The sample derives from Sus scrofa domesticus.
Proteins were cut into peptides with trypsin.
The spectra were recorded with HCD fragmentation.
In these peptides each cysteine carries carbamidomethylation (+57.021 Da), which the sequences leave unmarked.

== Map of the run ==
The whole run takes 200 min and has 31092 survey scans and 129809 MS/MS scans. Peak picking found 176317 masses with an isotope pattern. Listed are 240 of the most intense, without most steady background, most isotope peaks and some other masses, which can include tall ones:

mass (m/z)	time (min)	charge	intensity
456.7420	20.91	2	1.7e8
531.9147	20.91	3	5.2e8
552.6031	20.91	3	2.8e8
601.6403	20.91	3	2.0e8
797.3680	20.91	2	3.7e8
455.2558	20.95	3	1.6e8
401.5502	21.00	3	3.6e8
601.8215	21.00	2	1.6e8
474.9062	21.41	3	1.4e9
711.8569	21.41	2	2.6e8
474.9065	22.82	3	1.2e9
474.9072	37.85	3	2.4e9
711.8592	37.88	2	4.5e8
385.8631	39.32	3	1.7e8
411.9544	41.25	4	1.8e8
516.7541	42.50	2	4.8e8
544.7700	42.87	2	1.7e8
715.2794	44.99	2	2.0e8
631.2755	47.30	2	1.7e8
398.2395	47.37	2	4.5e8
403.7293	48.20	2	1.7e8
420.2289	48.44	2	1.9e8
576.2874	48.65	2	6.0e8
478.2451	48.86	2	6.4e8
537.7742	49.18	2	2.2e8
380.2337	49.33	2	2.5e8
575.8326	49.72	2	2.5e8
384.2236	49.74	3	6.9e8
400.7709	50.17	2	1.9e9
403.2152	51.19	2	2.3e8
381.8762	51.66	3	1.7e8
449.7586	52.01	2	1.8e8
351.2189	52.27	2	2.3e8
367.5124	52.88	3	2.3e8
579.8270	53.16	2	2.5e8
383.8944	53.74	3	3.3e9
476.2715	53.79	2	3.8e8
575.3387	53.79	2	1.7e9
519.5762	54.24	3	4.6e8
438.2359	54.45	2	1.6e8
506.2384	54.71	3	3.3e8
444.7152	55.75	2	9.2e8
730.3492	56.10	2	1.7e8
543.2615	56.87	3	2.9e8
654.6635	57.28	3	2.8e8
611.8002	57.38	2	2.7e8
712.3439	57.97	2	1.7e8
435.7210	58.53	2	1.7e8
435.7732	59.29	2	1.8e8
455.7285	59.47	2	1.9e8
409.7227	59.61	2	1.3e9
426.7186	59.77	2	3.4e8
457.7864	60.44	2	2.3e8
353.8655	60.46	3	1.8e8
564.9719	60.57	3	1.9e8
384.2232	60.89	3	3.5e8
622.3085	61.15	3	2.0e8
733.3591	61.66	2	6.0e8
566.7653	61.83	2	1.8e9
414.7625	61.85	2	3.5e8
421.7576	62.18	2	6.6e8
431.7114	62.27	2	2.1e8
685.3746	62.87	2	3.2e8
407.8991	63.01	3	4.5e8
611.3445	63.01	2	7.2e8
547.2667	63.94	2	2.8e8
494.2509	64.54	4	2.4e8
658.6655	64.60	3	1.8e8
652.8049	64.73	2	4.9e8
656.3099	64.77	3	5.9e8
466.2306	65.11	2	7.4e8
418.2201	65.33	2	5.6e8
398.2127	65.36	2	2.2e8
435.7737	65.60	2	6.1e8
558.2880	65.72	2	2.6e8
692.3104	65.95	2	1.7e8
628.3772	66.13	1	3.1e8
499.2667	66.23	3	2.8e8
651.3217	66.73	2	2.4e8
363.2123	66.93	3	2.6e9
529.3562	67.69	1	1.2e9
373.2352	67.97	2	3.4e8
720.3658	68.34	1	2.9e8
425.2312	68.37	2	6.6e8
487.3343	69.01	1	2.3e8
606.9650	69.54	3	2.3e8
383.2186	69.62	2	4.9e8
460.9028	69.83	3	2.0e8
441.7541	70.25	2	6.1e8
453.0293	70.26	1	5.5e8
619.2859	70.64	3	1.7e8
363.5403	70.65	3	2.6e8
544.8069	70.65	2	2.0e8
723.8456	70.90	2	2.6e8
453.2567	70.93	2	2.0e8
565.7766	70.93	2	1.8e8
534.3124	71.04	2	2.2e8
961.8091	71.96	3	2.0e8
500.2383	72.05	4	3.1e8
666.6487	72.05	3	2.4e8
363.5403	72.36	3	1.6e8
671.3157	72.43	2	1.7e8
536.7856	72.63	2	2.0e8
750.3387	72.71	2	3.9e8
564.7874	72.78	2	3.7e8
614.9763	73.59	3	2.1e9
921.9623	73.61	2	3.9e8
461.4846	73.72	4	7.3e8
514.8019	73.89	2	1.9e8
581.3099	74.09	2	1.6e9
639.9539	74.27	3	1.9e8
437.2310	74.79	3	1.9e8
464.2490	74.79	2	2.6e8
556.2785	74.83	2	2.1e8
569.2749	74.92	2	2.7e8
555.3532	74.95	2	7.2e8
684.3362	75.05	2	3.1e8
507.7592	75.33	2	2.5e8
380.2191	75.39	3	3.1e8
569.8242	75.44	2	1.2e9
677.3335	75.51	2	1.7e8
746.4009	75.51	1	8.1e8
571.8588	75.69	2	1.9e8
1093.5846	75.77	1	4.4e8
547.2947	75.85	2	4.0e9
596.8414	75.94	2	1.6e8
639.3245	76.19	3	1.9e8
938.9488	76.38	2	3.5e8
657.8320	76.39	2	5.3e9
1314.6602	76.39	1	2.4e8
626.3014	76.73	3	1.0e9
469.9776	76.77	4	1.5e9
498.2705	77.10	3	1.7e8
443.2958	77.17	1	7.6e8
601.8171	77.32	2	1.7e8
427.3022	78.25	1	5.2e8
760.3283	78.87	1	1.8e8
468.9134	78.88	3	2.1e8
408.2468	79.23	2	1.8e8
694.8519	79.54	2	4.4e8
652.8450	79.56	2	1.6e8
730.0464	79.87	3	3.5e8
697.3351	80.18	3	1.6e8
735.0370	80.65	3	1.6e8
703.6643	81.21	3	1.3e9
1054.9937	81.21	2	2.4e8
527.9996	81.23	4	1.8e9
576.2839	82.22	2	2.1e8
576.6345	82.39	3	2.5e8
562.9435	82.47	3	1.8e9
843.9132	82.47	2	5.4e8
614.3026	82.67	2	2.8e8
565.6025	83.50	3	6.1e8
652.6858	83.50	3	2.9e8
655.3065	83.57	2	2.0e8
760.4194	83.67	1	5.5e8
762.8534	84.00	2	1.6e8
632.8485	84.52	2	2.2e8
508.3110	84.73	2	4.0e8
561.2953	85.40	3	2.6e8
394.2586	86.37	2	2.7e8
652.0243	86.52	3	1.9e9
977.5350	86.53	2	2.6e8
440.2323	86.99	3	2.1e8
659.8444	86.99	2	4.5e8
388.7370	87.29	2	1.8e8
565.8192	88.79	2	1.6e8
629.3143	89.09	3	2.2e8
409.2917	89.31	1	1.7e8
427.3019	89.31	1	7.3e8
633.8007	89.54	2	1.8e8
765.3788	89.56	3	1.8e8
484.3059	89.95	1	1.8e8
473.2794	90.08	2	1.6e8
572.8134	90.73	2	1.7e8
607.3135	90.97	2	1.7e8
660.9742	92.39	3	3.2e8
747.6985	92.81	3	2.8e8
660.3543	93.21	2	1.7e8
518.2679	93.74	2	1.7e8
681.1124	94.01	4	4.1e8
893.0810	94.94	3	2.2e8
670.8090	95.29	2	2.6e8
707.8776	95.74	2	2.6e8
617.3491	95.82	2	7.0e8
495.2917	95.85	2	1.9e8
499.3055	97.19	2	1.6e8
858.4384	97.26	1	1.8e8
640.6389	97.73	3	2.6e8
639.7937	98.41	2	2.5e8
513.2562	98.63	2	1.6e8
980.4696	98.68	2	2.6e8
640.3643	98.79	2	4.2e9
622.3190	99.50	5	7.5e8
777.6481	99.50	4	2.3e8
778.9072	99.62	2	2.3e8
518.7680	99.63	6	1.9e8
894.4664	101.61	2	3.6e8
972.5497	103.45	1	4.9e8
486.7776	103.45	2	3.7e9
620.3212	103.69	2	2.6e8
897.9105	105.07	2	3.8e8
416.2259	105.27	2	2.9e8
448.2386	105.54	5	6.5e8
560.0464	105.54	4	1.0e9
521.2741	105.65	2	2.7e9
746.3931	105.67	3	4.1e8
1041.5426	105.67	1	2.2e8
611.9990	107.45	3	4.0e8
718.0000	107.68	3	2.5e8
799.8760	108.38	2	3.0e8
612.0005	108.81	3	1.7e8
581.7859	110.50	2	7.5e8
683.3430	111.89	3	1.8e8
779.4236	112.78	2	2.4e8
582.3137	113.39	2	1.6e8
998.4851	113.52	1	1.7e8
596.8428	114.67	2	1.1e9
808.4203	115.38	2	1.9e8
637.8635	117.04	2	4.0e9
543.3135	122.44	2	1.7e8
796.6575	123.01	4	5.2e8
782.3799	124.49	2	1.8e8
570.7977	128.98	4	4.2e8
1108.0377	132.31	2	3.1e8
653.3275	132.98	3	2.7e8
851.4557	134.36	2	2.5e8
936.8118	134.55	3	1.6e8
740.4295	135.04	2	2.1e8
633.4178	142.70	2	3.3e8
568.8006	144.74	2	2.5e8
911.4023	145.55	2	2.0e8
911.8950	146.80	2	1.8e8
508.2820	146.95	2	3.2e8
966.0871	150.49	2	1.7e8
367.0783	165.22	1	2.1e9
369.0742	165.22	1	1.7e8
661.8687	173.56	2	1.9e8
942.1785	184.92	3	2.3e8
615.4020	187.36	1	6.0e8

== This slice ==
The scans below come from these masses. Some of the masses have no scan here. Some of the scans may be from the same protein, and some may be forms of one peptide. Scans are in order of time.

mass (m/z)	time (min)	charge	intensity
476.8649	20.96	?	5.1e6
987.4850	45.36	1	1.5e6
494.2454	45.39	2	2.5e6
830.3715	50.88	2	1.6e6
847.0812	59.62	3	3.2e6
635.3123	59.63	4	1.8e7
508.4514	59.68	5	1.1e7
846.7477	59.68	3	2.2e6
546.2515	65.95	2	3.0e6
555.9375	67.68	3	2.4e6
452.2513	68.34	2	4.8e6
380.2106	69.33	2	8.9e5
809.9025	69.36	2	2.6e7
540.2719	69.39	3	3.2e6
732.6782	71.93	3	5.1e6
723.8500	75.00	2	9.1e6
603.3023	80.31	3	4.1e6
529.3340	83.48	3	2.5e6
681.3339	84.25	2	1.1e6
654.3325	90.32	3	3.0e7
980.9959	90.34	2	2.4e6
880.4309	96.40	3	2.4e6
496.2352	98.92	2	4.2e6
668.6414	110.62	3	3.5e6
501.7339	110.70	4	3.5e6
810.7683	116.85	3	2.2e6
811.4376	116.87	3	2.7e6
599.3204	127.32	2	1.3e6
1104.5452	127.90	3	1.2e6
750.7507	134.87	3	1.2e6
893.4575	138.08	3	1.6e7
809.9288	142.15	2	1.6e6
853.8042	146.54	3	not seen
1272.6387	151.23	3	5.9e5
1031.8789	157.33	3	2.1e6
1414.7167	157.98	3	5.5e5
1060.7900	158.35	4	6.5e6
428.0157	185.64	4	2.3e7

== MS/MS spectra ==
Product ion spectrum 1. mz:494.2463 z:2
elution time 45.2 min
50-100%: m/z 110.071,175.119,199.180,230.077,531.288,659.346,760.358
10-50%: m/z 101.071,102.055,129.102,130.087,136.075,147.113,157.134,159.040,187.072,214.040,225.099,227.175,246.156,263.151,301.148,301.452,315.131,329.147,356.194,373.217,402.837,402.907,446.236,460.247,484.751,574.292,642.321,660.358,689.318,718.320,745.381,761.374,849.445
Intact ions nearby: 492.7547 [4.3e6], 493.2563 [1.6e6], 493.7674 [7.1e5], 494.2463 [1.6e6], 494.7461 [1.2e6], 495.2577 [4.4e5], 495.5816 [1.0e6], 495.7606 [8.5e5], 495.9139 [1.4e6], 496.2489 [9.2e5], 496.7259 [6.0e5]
Annotation: 175.119 -> y1+ +R | 246.156 -> y2+ +A | 446.236 -> y4+ +AE | 659.346 -> y7+ +AAA | 187.072 -> b2+ +DA | 329.147 -> b4+ +AA | 642.321 -> y7-NH3+ | 301.148 -> a4+ | 102.055 -> imm E
Candidate: DAAAAAAAEAR
Est. probability: 99%
Protein: BHLH domain-containing protein (A0A4X1WAC9)

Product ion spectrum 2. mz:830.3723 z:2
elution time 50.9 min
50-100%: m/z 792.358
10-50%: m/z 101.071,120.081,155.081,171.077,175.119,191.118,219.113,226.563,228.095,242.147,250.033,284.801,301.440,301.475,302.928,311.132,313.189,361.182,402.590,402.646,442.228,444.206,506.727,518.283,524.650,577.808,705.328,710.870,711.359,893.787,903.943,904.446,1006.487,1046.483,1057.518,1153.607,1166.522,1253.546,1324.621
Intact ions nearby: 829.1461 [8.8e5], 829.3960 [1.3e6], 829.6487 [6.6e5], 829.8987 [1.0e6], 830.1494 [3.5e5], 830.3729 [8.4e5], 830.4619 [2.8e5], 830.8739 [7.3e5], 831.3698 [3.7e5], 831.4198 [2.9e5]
Annotation: 175.119 -> y1+ +R | 705.328 -> y7+ | 792.358 -> y8+ +S | 1006.487 -> y10+ +TI | 1166.522 -> y11+ +C | 1253.546 -> y12+ +S | 219.113 -> b2+ +AF | 191.118 -> a2+ | 101.071 -> imm Q | 120.081 -> imm F
Candidate: AFTSSCTISGNSSGQR
Est. probability: 90%
Protein: Tensin 3 (TNS3, A0A8D1MMD2)

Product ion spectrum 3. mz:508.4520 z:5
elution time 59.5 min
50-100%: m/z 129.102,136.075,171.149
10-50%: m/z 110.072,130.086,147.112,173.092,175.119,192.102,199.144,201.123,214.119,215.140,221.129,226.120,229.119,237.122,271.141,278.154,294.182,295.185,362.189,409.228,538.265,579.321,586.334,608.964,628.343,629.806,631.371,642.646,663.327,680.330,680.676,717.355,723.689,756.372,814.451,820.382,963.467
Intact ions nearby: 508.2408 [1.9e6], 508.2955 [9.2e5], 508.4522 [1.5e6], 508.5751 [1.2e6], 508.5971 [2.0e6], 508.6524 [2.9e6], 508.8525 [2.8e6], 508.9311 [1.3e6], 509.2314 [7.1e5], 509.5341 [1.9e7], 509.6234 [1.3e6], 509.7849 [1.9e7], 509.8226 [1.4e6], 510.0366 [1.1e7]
Annotation: 175.119 -> y1+ +R | 579.321 -> y5+ | 820.382 -> y13++ | 608.964 -> y15+++ +GK | 963.467 -> y16++ +T | 642.646 -> y16+++ | 680.330 -> y17+++ +I | 756.372 -> y19+++ +VE | 717.355 -> b13-NH3++ | 110.072 -> imm H
Candidate: DGVVEITGKHEERQDEHGFISR
Est. probability: 90%
Protein: Heat shock protein beta-1 (HSPB1, Q5S1U1)

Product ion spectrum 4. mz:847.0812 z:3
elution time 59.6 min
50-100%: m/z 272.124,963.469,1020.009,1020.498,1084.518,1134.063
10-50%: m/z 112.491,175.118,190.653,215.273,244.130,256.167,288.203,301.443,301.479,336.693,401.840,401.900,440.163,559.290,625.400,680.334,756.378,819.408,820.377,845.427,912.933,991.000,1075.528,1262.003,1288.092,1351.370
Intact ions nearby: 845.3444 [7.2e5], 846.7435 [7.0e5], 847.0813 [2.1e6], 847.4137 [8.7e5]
Annotation: 175.118 -> y1+ +R | 845.427 -> y7+ | 820.377 -> y13++ | 912.933 -> y15++ +GK | 963.469 -> y16++ +T | 1020.009 -> y17++ +I | 1084.518 -> y18++ +E | 1134.063 -> y19++ +V | 756.378 -> y19+++ | 272.124 -> b3+ +DGV | 1075.528 -> y18-H2O++ | 244.130 -> a3+ | 256.167 -> internal-GVV
Candidate: DGVVEITGKHEERQDEHGFISR at M+1
Est. probability: 90%
Protein: Heat shock protein beta-1 (HSPB1, Q5S1U1)

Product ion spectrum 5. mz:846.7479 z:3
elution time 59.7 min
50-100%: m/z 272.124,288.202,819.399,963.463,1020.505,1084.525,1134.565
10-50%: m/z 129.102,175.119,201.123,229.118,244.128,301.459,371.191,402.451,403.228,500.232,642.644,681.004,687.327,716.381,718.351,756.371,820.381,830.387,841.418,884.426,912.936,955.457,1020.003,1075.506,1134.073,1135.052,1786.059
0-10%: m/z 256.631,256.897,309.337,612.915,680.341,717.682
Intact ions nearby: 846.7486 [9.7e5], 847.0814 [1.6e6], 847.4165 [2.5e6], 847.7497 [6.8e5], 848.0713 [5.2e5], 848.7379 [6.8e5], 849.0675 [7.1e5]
Same neutral mass as scan 3, in a different charge state and at about the same time. Shared peaks include scan 3's y1+, y13++, y16++ and y19+++.
Annotation: 175.119 -> y1+ +R | 716.381 -> y6+ | 687.327 -> y11++ | 820.381 -> y13++ +HE | 884.426 -> y14++ +K | 912.936 -> y15++ +G | 963.463 -> y16++ +T | 1020.003 -> y17++ +I | 1084.525 -> y18++ +E | 756.371 -> y19+++ +V | 272.124 -> b3+ +DGV | 371.191 -> b4+ +V | 500.232 -> b5+ +E | 244.128 -> a3+ | 201.123 -> internal-IS | 229.118 -> internal-VE | 1020.505 -> y17++ M+1
Candidate: DGVVEITGKHEERQDEHGFISR
Est. probability: 90%
Protein: Heat shock protein beta-1 (HSPB1, Q5S1U1)

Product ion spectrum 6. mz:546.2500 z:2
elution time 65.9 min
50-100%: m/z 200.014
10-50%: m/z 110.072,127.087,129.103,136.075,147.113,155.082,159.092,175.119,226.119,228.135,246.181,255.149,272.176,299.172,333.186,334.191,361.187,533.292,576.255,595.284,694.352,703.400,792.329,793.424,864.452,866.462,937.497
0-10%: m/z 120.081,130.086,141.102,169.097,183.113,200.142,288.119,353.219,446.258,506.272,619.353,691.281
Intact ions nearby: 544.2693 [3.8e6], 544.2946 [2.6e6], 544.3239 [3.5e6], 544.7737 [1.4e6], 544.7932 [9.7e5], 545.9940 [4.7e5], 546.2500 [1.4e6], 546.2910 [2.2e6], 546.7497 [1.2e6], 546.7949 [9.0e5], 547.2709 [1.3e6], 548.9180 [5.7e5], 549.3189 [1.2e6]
Annotation: 175.119 -> y1+ +R | 576.255 -> y5+ | 691.281 -> y6+ +D | 792.329 -> y7+ +T | 272.176 -> a2+ | 159.092 -> imm W
Candidate: WITDGPCSR
Est. probability: 99%
Protein: Tensin 3 (TNS3, A0A8D1MMD2)

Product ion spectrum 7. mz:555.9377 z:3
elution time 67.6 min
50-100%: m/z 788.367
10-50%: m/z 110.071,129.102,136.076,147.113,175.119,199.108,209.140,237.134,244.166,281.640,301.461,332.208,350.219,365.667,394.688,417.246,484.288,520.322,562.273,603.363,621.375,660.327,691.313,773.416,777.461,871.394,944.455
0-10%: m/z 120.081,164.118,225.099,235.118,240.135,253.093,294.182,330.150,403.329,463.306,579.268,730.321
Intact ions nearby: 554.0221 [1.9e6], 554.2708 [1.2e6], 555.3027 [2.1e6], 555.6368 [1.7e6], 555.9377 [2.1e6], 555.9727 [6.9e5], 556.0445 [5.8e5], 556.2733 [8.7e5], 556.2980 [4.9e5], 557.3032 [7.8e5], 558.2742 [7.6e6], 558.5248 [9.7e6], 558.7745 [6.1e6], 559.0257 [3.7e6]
Annotation: 175.119 -> y1+ +R | 417.246 -> y3+ +LE | 660.327 -> y5+ +QD | 773.416 -> y6+ +L | 253.093 -> b2+ +DH | 330.150 -> b6++ | 730.321 -> b7+ +A | 365.667 -> b7++ | 225.099 -> a2+ | 110.071 -> imm H | 136.076 -> imm Y
Candidate: DHPHTAAYLQDLER
Est. probability: 99%
Protein: Adenylate cyclase type 3 (A0A8D1N5L2)

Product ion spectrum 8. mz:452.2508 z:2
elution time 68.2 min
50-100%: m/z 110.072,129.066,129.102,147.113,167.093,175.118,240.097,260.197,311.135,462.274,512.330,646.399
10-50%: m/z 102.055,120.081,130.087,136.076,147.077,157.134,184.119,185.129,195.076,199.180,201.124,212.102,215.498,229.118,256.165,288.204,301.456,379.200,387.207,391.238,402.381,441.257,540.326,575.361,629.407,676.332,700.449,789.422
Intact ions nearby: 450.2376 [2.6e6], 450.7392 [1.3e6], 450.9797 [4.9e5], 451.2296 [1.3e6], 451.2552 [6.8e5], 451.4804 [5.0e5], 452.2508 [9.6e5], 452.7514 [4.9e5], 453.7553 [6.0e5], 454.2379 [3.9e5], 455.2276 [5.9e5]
Annotation: 147.113 -> y1+ +K | 260.197 -> y2+ +L | 391.238 -> y3+ +M | 462.274 -> y4+ +A | 575.361 -> y5+ +I | 646.399 -> y6+ +A | 129.102 -> y1-H2O+ | 130.087 -> y1-NH3+ | 240.097 -> b2-H2O+ | 311.135 -> b3-H2O+ | 102.055 -> a1+ | 256.165 -> internal-AIA | 387.207 -> internal-AIAM
Candidate: EQAIAMLK
Est. probability: 98%
Protein: Tensin 3 (TNS3, A0A8D1MMD2)

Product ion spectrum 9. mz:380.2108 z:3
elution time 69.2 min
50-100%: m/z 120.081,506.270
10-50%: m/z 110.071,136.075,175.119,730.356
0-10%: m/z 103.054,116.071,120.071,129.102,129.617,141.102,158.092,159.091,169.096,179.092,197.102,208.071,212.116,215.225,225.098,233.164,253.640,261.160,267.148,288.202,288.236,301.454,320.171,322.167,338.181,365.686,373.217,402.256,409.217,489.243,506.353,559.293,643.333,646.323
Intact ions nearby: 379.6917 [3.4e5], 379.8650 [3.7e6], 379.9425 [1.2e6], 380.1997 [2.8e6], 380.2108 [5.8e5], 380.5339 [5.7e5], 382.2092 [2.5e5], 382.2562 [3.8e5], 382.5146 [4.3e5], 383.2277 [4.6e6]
Annotation: no ion series assigned
Candidate: not identified

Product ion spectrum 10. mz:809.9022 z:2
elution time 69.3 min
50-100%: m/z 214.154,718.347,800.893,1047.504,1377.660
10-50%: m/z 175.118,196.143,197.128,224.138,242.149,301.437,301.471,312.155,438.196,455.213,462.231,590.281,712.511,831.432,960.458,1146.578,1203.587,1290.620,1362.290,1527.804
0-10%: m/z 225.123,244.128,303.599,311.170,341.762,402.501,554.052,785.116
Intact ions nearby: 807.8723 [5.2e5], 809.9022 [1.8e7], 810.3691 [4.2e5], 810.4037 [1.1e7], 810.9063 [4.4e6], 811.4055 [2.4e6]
Annotation: 175.118 -> y1+ +R | 462.231 -> y4+ +TAD | 590.281 -> y5+ +Q | 718.347 -> y6+ +Q | 831.432 -> y7+ +I | 960.458 -> y8+ +E | 1047.504 -> y9+ +S | 1146.578 -> y10+ +V | 1203.587 -> y11+ +G | 1290.620 -> y12+ +S | 1377.660 -> y13+ +S | 242.149 -> b2+ +QL | 224.138 -> b2-H2O+ | 225.123 -> b2-NH3+ | 311.170 -> b3-H2O+ | 312.155 -> b3-NH3+ | 214.154 -> a2+ | 800.893 -> parent-H2O++ | 244.128 -> internal-SGV
Candidate: QLSSGVSEIQQTADR
Est. probability: 99%
Protein: Heat shock protein beta-1 (HSPB1, Q5S1U1)

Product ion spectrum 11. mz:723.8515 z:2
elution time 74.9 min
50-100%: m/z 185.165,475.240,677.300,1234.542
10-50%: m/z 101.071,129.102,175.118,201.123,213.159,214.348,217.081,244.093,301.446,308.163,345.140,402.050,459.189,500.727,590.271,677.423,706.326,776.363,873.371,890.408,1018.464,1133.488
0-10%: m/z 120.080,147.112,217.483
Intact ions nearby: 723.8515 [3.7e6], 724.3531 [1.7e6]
Annotation: 175.118 -> y1+ +R | 475.240 -> y3+ +NW | 590.271 -> y4+ +D | 677.300 -> y5+ +S | 776.363 -> y6+ +V | 890.408 -> y7+ +N | 1018.464 -> y8+ +Q | 1133.488 -> y9+ +D | 1234.542 -> y10+ +T | 213.159 -> b2+ +LV | 873.371 -> y7-NH3+ | 500.727 -> y8-H2O++ | 185.165 -> a2+ | 201.123 -> internal-VT | 217.081 -> internal-TD | 244.093 -> internal-DQ | 345.140 -> internal-TDQ | 101.071 -> imm Q
Candidate: LVTDQNVSDNWR
Est. probability: 99%
Protein: Low molecular weight phosphotyrosine protein phosphatase (ACP1, A0A8D1TEC2)

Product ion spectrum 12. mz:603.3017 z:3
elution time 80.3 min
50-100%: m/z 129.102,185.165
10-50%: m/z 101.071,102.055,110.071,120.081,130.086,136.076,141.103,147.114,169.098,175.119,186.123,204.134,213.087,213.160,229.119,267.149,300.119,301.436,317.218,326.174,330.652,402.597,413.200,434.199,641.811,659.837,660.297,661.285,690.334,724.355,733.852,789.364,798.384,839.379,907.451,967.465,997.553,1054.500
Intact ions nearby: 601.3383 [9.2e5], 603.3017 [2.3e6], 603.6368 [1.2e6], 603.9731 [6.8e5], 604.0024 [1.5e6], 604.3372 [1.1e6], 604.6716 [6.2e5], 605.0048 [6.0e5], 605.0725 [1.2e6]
Annotation: 147.114 -> y1+ +K | 204.134 -> y2+ +G | 317.218 -> y3+ +L | 724.355 -> y6+ +EDY | 839.379 -> y7+ +D | 967.465 -> y8+ +K | 1054.500 -> y9+ +S | 641.811 -> y11++ +DI | 690.334 -> y12++ +P | 733.852 -> y13++ +S | 798.384 -> y14++ +E | 213.160 -> b2+ +IV | 129.102 -> y1-H2O+ | 130.086 -> y1-NH3+ | 186.123 -> y2-H2O+ | 789.364 -> y14-H2O++ | 185.165 -> a2+ | 213.087 -> internal-PD | 229.119 -> internal-VE | 300.119 -> internal-SPD | 326.174 -> internal-PDI | 413.200 -> internal-VESP | 102.055 -> imm E | 136.076 -> imm Y
Candidate: IVESPDISKDEDYLGK
Est. probability: 99%
Protein: SEC23-interacting protein (A0A8D1PM02)

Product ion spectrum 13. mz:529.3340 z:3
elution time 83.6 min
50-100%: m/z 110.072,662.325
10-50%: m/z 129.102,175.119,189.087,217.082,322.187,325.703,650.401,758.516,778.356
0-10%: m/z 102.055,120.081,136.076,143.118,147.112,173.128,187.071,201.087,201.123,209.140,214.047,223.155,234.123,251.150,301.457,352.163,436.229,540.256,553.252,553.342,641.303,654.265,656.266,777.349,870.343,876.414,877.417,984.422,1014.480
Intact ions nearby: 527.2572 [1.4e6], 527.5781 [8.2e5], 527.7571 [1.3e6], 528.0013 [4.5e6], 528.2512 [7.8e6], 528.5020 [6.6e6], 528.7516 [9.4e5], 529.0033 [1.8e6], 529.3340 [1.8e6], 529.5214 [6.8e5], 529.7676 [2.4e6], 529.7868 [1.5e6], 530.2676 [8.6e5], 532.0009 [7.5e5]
Annotation: no ion series assigned
Candidate: no confident match

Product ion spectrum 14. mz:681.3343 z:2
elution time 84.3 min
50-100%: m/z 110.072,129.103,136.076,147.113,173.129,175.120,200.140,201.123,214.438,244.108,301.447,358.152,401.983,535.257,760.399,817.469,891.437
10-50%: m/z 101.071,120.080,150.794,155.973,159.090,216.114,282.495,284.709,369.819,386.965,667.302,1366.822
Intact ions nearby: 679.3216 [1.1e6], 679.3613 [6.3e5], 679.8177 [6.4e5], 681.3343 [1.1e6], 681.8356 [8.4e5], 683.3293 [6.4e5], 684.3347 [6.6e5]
Annotation: 147.113 -> y1+ +K | 760.399 -> y8+ | 891.437 -> y9+ +M | 244.108 -> b2+ +GW | 358.152 -> b3+ +N | 129.103 -> y1-H2O+ | 216.114 -> a2+ | 101.071 -> imm Q | 159.090 -> imm W
Candidate: GWNLMNQGASGVK
Est. probability: 90%
Protein: Vitamin K-dependent protein S (A0A8D0MVW2)

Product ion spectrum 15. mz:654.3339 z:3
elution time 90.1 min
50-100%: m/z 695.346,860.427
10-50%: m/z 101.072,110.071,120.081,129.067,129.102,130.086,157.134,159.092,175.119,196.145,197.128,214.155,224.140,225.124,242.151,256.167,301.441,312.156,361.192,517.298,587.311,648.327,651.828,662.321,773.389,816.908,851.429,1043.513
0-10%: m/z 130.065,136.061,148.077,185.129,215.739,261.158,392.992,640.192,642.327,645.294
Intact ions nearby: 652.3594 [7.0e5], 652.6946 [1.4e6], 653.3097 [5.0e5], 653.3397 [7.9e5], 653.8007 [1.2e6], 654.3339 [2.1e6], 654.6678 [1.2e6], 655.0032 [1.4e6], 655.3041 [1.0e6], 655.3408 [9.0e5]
Annotation: 175.119 -> y1+ +R | 361.192 -> y2+ +W | 517.298 -> y3+ +R | 587.311 -> y9++ | 651.828 -> y10++ +E | 695.346 -> y11++ +S | 773.389 -> y13++ +GV | 816.908 -> y14++ +S | 860.427 -> y15++ +S | 242.151 -> b2+ +QL | 1043.513 -> y8-NH3+ | 851.429 -> y15-H2O++ | 224.140 -> b2-H2O+ | 225.124 -> b2-NH3+ | 312.156 -> b3-NH3+ | 101.072 -> a1+ | 214.155 -> a2+ | 648.327 -> parent-H2O+++ | 159.092 -> imm W
Candidate: QLSSGVSEIQQTADRWR
Est. probability: 99%
Protein: Heat shock protein beta-1 (HSPB1, Q5S1U1)

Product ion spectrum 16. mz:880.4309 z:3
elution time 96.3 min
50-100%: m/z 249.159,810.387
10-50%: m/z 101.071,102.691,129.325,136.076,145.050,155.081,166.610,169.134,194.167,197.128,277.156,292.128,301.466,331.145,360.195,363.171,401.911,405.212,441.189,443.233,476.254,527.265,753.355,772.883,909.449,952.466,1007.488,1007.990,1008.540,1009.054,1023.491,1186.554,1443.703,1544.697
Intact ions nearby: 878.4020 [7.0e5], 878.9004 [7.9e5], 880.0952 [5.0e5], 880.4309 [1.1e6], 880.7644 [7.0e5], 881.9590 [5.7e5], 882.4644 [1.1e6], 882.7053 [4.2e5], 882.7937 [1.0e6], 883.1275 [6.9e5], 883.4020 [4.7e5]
Annotation: 527.265 -> y4+ | 753.355 -> y6+ +PE | 810.387 -> y7+ +G | 909.449 -> y8+ +V | 1023.491 -> y9+ +N | 1186.554 -> y10+ +Y | 1443.703 -> y13+ +SGI | 772.883 -> y14++ +T | 952.466 -> y17++ +PVY | 277.156 -> b2+ +LY | 405.212 -> b3+ +Q | 476.254 -> b4+ +A | 1007.488 -> y18-H2O++ | 1007.990 -> y18-NH3++ | 249.159 -> a2+ | 155.081 -> internal-GP | 169.134 -> internal-PV-CO | 197.128 -> internal-PV | 292.128 -> internal-YQ | 331.145 -> internal-QAM | 101.071 -> imm Q | 136.076 -> imm Y
Candidate: LYQAMQPVYTSGIYNVGPEHQSR at M+1
Est. probability: 99%
Protein: Tensin 3 (TNS3, A0A8D1MMD2)

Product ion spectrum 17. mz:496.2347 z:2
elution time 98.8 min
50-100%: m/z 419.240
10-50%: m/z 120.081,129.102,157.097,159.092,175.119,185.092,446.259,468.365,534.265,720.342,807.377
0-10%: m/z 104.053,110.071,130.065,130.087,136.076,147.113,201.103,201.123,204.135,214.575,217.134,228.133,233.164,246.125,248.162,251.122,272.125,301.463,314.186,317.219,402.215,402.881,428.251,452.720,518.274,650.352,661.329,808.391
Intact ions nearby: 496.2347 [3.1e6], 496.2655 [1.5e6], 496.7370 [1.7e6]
Annotation: 175.119 -> y1+ +R | 419.240 -> y3+ +PF | 534.265 -> y4+ +D | 720.342 -> y5+ +W | 807.377 -> y6+ +S | 452.720 -> y7++ +P | 185.092 -> b2+ +SP | 272.125 -> b3+ +S | 402.215 -> y3-NH3+ | 157.097 -> a2+ | 120.081 -> imm F | 159.092 -> imm W
Candidate: SPSWDPFR
Est. probability: 99%
Protein: Heat shock protein beta-1 (HSPB1, Q5S1U1)

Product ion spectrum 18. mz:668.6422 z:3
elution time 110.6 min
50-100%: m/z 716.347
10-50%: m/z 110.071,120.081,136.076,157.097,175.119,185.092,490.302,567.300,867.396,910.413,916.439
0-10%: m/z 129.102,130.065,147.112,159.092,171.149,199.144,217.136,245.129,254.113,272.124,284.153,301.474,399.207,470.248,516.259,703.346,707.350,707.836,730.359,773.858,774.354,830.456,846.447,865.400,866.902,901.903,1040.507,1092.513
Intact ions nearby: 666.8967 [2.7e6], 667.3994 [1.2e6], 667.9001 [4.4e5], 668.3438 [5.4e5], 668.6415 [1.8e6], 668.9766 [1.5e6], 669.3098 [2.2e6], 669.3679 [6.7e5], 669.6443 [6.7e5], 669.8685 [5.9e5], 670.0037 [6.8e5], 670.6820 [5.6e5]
Compared with scan 17, the neutral mass is about 1012.45 Da heavier. Shared peaks include that scan's b2+, b3+ and y1+.
Annotation: 175.119 -> y1+ +R | 399.207 -> y3+ +HS | 470.248 -> y4+ +A | 567.300 -> y5+ +P | 284.153 -> y5++ | 730.359 -> y6+ +Y | 916.439 -> y7+ +W | 716.347 -> y11++ | 773.858 -> y12++ +D | 866.902 -> y13++ +W | 910.413 -> y14++ +S | 185.092 -> b2+ +SP | 272.124 -> b3+ +S | 245.129 -> y2-NH3+ | 707.350 -> y11-H2O++ | 707.836 -> y11-NH3++ | 901.903 -> y14-NH3++ | 254.113 -> b3-H2O+ | 157.097 -> a2+ | 516.259 -> internal-DPFR | 865.400 -> internal-PFRDWY | 110.071 -> imm H | 120.081 -> imm F | 136.076 -> imm Y | 159.092 -> imm W | 774.354 -> y12++ M+1 | 867.396 -> y13++ M+1
Candidate: SPSWDPFRDWYPAHSR
Est. probability: 99%
Protein: Heat shock protein beta-1 (HSPB1, Q5S1U1)

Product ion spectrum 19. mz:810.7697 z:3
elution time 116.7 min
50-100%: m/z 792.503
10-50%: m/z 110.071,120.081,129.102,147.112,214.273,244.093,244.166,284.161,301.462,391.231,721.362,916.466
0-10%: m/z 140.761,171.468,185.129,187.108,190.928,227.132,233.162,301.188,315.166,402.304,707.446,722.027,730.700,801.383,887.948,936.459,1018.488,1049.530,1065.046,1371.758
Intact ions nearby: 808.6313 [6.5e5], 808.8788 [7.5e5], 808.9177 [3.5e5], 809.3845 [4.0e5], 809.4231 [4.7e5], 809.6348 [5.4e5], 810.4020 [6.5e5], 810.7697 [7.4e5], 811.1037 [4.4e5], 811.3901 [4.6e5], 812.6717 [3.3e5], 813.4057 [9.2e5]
Annotation: 147.112 -> y1+ +K | 301.188 -> y3+ +PG | 721.362 -> y7+ | 936.459 -> y10+ +GAS | 1049.530 -> y11+ +L | 887.948 -> y19++ | 916.466 -> y20++ +G | 129.102 -> y1-H2O+ | 187.108 -> y2-NH3+ | 284.161 -> b3-H2O+ | 315.166 -> internal-LGGS | 120.081 -> imm F
Candidate: STLALLGGSRPAGSLLGASEFSGPGK
Est. probability: 90%
Protein: Tensin 3 (TNS3, A0A8D1MMD2)

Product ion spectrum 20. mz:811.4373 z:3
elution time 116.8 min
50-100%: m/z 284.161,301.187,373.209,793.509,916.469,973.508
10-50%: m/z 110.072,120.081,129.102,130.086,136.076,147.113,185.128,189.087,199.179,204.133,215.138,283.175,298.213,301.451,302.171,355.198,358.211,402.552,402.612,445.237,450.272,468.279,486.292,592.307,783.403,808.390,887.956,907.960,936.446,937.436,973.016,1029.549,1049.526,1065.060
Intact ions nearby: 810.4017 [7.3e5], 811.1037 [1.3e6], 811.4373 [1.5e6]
Annotation: 147.113 -> y1+ +K | 204.133 -> y2+ +G | 301.187 -> y3+ +P | 358.211 -> y4+ +G | 445.237 -> y5+ +S | 592.307 -> y6+ +F | 808.390 -> y8+ +SE | 936.446 -> y10+ +GA | 1049.526 -> y11+ +L | 887.956 -> y19++ | 916.469 -> y20++ +G | 973.016 -> y21++ +L | 1029.549 -> y22++ +L | 1065.060 -> y23++ +A | 189.087 -> b2+ +ST | 302.171 -> b3+ +L | 373.209 -> b4+ +A | 486.292 -> b5+ +L | 129.102 -> y1-H2O+ | 130.086 -> y1-NH3+ | 283.175 -> y3-H2O+ | 907.960 -> y20-NH3++ | 284.161 -> b3-H2O+ | 355.198 -> b4-H2O+ | 468.279 -> b5-H2O+ | 185.128 -> internal-LA | 215.138 -> internal-TL | 298.213 -> internal-LAL | 120.081 -> imm F
Candidate: STLALLGGSRPAGSLLGASEFSGPGK at M+2
Est. probability: 99%
Protein: Tensin 3 (TNS3, A0A8D1MMD2)

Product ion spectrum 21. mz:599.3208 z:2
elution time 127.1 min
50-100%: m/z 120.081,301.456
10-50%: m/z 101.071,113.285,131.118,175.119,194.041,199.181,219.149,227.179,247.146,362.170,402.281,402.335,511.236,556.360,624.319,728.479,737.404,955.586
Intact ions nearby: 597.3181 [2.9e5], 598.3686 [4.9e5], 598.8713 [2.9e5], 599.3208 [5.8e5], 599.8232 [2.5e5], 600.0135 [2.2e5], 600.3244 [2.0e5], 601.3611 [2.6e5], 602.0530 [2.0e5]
Annotation: 511.236 -> y4+ | 624.319 -> y5+ +I | 737.404 -> y6+ +I | 247.146 -> b2+ +VF | 362.170 -> b3+ +D | 219.149 -> a2+ | 120.081 -> imm F
Candidate: VFDVIIGCFK
Est. probability: 99%
Protein: Histidine--tRNA ligase, cytoplasmic (HARS1, A0A8D1BH34)

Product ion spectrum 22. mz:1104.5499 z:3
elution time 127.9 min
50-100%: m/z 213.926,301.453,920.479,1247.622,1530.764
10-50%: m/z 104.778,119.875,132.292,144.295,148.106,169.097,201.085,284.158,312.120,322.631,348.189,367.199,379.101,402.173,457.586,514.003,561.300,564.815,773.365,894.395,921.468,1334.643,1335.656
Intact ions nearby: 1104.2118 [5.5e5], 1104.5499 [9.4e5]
Annotation: 561.300 -> y5+ | 920.479 -> y8+ +PYV | 1247.622 -> y11+ +PET | 1334.643 -> y12+ +S | 1530.764 -> y14+ +PV | 348.189 -> b3+ +IFS | 284.158 -> internal-VSP | 1335.656 -> y12+ M+1
Candidate: IFSPTSSGSESVSPTPAFPVSPETPYVTTSPR at M+2
Est. probability: 60%
Protein: Tensin 3 (TNS3, A0A8D1MMD2), if the peptide is right

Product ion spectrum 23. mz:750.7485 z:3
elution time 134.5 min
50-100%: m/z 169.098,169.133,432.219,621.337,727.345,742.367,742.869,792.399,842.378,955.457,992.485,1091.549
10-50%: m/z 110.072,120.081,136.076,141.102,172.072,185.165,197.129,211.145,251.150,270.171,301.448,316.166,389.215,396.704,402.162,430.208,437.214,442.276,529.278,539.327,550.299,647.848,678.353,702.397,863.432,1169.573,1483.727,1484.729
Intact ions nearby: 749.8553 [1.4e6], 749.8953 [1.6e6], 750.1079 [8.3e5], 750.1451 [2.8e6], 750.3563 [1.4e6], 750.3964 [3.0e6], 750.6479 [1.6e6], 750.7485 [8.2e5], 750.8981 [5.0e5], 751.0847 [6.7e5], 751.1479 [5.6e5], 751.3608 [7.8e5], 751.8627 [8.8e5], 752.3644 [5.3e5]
Annotation: 647.848 -> y11++ | 437.214 -> y7-NH3++ | 110.072 -> imm H | 120.081 -> imm F
Candidate: ALSITLVQEPPPLCTVVHFK at M+1
Est. probability: 50%
Alternative assignments: PVPGAQAQQVKIRPGYKPCR (confidence 10%)
Different peptides fit this precursor.
Protein: Tensin 3 (TNS3, A0A8D1MMD2), if the peptide is right

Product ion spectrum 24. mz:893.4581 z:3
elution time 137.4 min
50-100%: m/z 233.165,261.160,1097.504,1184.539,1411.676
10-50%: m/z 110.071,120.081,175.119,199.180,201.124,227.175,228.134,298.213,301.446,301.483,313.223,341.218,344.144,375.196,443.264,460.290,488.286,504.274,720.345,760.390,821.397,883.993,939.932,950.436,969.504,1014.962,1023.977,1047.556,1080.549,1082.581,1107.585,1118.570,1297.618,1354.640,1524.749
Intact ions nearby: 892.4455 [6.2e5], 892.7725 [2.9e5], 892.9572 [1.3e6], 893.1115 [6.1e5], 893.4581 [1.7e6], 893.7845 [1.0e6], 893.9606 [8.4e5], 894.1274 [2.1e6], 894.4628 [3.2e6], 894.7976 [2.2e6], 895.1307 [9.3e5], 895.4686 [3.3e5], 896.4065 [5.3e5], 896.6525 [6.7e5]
Annotation: 175.119 -> y1+ +R | 504.274 -> y4+ +EVT | 969.504 -> y8+ | 1082.581 -> y9+ +L | 939.932 -> y16++ | 1023.977 -> y18++ +PA | 1097.504 -> y19++ +F | 227.175 -> b2+ +II | 298.213 -> b3+ +A | 1014.962 -> y18-H2O++ | 199.180 -> a2+ | 110.071 -> imm H | 120.081 -> imm F
Candidate: IIAVSFPAGCAEESYLHSLQEVTR at M+1
Est. probability: 90%
Protein: Tensin 3 (TNS3, A0A8D1MMD2)

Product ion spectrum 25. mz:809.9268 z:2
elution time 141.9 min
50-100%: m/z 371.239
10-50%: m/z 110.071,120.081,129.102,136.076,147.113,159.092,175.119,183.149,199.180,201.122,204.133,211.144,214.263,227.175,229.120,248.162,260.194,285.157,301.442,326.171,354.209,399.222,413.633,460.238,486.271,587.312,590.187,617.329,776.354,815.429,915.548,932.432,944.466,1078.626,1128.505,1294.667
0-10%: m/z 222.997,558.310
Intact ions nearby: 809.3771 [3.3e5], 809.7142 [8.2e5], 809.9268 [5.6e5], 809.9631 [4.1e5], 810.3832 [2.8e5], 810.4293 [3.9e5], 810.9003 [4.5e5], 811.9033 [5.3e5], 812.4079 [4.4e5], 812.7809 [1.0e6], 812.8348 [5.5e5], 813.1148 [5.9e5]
Annotation: 147.113 -> y1+ +K | 248.162 -> y2+ +T | 460.238 -> y4+ +PD | 776.354 -> y7+ +CGV | 227.175 -> b2+ +IL | 399.222 -> b4+ +DG | 129.102 -> y1-H2O+ | 199.180 -> a2+ | 120.081 -> imm F
Candidate: ILDGLFAICGVPDTK
Est. probability: 90%
Protein: Histidine--tRNA ligase, cytoplasmic (HARS1, A0A8D1BH34)

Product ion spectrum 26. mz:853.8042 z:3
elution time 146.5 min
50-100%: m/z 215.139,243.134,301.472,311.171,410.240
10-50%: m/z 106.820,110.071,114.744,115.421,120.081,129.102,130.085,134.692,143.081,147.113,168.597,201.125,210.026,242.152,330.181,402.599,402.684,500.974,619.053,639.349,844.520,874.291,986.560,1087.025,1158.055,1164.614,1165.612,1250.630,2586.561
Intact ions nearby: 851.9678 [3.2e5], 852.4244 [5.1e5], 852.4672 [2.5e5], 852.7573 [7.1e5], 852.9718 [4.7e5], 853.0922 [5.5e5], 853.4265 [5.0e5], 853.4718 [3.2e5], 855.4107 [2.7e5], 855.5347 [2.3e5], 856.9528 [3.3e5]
Annotation: no ion series assigned
Candidate: not identified

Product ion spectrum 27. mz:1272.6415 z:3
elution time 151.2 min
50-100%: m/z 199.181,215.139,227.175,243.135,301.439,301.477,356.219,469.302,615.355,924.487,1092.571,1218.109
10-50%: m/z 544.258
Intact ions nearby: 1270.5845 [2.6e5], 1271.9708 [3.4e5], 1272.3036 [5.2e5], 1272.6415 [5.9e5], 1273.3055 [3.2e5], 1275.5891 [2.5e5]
Annotation: 615.355 -> y7+ | 924.487 -> y10+ +PPD | 1092.571 -> y12+ +PA | 227.175 -> b2+ +LI | 469.302 -> b4+ +LE | 199.181 -> a2+ | 215.139 -> internal-LE-CO | 243.135 -> internal-LE | 356.219 -> internal-ILE
Candidate: LILELDPTFEPIPTHMTMPGSQANSPAPPDGVGGGLR at M+3
Est. probability: 55%
Protein: Tensin 3 (TNS3, A0A8D1MMD2), if the peptide is right

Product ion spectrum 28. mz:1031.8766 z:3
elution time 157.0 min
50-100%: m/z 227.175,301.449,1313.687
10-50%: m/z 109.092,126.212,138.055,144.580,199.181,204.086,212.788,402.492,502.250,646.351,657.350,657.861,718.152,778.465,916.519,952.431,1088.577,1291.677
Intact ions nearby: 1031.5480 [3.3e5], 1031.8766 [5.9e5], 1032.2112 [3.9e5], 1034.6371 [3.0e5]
Annotation: 916.519 -> y9+ | 1088.577 -> y11+ +TA | 1313.687 -> y13+ +PQ | 657.350 -> y13++ | 227.175 -> b2+ +LL | 1291.677 -> b11+ | 646.351 -> b11++ | 199.181 -> a2+
Candidate: LLIPDRDPLEEIAESSPQTAANSAAELLK at M+2
Est. probability: 60%
Protein: Tensin 3 (TNS3, A0A8D1MMD2), if the peptide is right

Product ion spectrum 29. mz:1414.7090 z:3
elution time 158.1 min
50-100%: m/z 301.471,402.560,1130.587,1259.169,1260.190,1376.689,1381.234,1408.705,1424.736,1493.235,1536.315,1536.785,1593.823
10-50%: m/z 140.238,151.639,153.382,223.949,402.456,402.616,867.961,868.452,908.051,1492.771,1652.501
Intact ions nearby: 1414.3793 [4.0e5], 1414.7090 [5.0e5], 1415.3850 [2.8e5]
Annotation: 1130.587 -> y12+ | 867.961 -> y18++ | 1259.169 -> y25++ | 1492.771 -> y29++ | 1536.315 -> y30++ +S | 1408.705 -> parent-NH3+++
Candidate: LPEEWSQ[Deamidated]WLSHSGWPGYVRPLPPPAIEGPAAVAAPAYSR at M+1
Est. probability: 30%
Alternative assignments: LPEEWSQWLSHSGWPGYVRPLPPPAIEGPAAVAAPAYSR at M+2 (confidence 30%)
Either deamidation, or the instrument picked a heavier isotope.
Protein: Heat shock protein beta-1 (HSPB1, Q5S1U1), if the peptide is right

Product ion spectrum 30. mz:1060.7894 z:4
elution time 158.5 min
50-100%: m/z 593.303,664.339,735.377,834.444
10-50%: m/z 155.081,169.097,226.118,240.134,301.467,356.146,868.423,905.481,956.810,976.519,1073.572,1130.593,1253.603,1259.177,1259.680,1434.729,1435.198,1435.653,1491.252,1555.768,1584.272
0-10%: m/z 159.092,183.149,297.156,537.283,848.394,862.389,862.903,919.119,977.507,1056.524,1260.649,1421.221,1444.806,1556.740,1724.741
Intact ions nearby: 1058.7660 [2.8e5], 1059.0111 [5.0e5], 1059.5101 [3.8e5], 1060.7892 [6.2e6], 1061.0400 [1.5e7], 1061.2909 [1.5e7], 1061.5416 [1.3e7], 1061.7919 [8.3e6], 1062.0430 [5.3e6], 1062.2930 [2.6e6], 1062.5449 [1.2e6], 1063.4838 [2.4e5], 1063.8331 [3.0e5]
Annotation: 593.303 -> y5+ | 297.156 -> y5++ | 664.339 -> y6+ +A | 735.377 -> y7+ +A | 834.444 -> y8+ +V | 905.481 -> y9+ +A | 976.519 -> y10+ +A | 1073.572 -> y11+ +P | 537.283 -> y11++ | 1130.593 -> y12+ +G | 1259.177 -> y25++ | 862.389 -> b14++ | 1253.603 -> b21++ | 868.423 -> b22+++ +P | 1434.729 -> b25++ +PPA | 956.810 -> b25+++ | 1491.252 -> b26++ +I | 1555.768 -> b27++ +E | 1584.272 -> b28++ +G | 1056.524 -> b28+++ | 183.149 -> a2+ | 155.081 -> internal-PG | 169.097 -> internal-PA | 226.118 -> internal-GPA | 240.134 -> internal-PAA | 356.146 -> internal-PEE | 159.092 -> imm W
Candidate: LPEEWSQWLSHSGWPGYVRPLPPPAIEGPAAVAAPAYSR
Est. probability: 90%
Protein: Heat shock protein beta-1 (HSPB1, Q5S1U1)

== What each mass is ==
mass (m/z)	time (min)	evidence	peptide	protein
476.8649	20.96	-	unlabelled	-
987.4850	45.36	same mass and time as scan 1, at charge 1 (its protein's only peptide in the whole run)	DAAAAAAAEAR	BHLH domain-containing protein (A0A4X1WAC9) (rests on one peptide)
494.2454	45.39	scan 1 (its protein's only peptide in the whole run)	DAAAAAAAEAR	BHLH domain-containing protein (A0A4X1WAC9) (rests on one peptide)
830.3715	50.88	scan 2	AFTSSCTISGNSSGQR	TNS3
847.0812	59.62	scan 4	DGVVEITGKHEERQDEHGFISR at M+1	HSPB1
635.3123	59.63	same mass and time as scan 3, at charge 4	DGVVEITGKHEERQDEHGFISR	HSPB1
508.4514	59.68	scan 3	DGVVEITGKHEERQDEHGFISR	HSPB1
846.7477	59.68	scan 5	DGVVEITGKHEERQDEHGFISR	HSPB1
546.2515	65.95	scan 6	WITDGPCSR	TNS3
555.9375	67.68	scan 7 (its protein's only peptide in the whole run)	DHPHTAAYLQDLER	Adenylate cyclase type 3 (A0A8D1N5L2) (rests on one peptide)
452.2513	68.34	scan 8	EQAIAMLK	TNS3
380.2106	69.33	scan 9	unlabelled	-
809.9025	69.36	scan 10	QLSSGVSEIQQTADR	HSPB1
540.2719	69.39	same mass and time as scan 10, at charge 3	QLSSGVSEIQQTADR	HSPB1
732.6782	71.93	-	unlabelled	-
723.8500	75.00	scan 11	LVTDQNVSDNWR	ACP1
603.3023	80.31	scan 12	IVESPDISKDEDYLGK	SEC23-interacting protein (A0A8D1PM02)
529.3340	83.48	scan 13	unlabelled	-
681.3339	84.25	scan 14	GWNLMNQGASGVK	Vitamin K-dependent protein S (A0A8D0MVW2)
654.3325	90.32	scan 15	QLSSGVSEIQQTADRWR	HSPB1
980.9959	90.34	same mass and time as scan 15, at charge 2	QLSSGVSEIQQTADRWR	HSPB1
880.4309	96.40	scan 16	LYQAMQPVYTSGIYNVGPEHQSR at M+1	TNS3
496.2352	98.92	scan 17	SPSWDPFR	HSPB1
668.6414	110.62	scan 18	SPSWDPFRDWYPAHSR	HSPB1
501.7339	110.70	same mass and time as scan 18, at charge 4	SPSWDPFRDWYPAHSR	HSPB1
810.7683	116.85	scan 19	STLALLGGSRPAGSLLGASEFSGPGK	TNS3
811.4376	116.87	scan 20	STLALLGGSRPAGSLLGASEFSGPGK at M+2	TNS3
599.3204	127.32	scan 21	VFDVIIGCFK	HARS1
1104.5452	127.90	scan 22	IFSPTSSGSESVSPTPAFPVSPETPYVTTSPR at M+2 (uncertain)	TNS3, if the peptide is right
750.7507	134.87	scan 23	ALSITLVQEPPPLCTVVHFK at M+1 (uncertain)	TNS3, if the peptide is right
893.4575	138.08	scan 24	IIAVSFPAGCAEESYLHSLQEVTR at M+1	TNS3
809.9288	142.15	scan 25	ILDGLFAICGVPDTK	HARS1
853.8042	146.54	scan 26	unlabelled	-
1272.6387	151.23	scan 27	LILELDPTFEPIPTHMTMPGSQANSPAPPDGVGGGLR at M+3 (uncertain)	TNS3, if the peptide is right
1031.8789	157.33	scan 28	LLIPDRDPLEEIAESSPQTAANSAAELLK at M+2 (uncertain)	TNS3, if the peptide is right
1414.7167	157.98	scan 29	LPEEWSQ[Deamidated]WLSHSGWPGYVRPLPPPAIEGPAAVAAPAYSR at M+1 (only a guess)	HSPB1, if the peptide is right
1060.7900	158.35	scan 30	LPEEWSQWLSHSGWPGYVRPLPPPAIEGPAAVAAPAYSR	HSPB1
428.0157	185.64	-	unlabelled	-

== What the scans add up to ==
- Scans 2, 6, 8, 16, 19, 20 and 24: 6 peptides of Tensin 3 (TNS3, A0A8D1MMD2). These scans cover residues 16-39, 203-225, 1049-1064, 1082-1107, 1307-1314 and 1517-1525 of its 1572 residues. Scans 22, 23, 27 and 28 may belong here too.
- Scans 3, 4, 5, 10, 15, 17, 18 and 30: 6 peptides of Heat shock protein beta-1 (HSPB1, Q5S1U1). These scans cover residues 13-28, 39-77, 82-98 and 117-138 of its 207 residues. Scan 29 may belong here too.
- Scans 21 and 25: 2 peptides of Histidine--tRNA ligase, cytoplasmic (HARS1, A0A8D1BH34). These scans cover residues 76-85 and 216-230 of its 536 residues.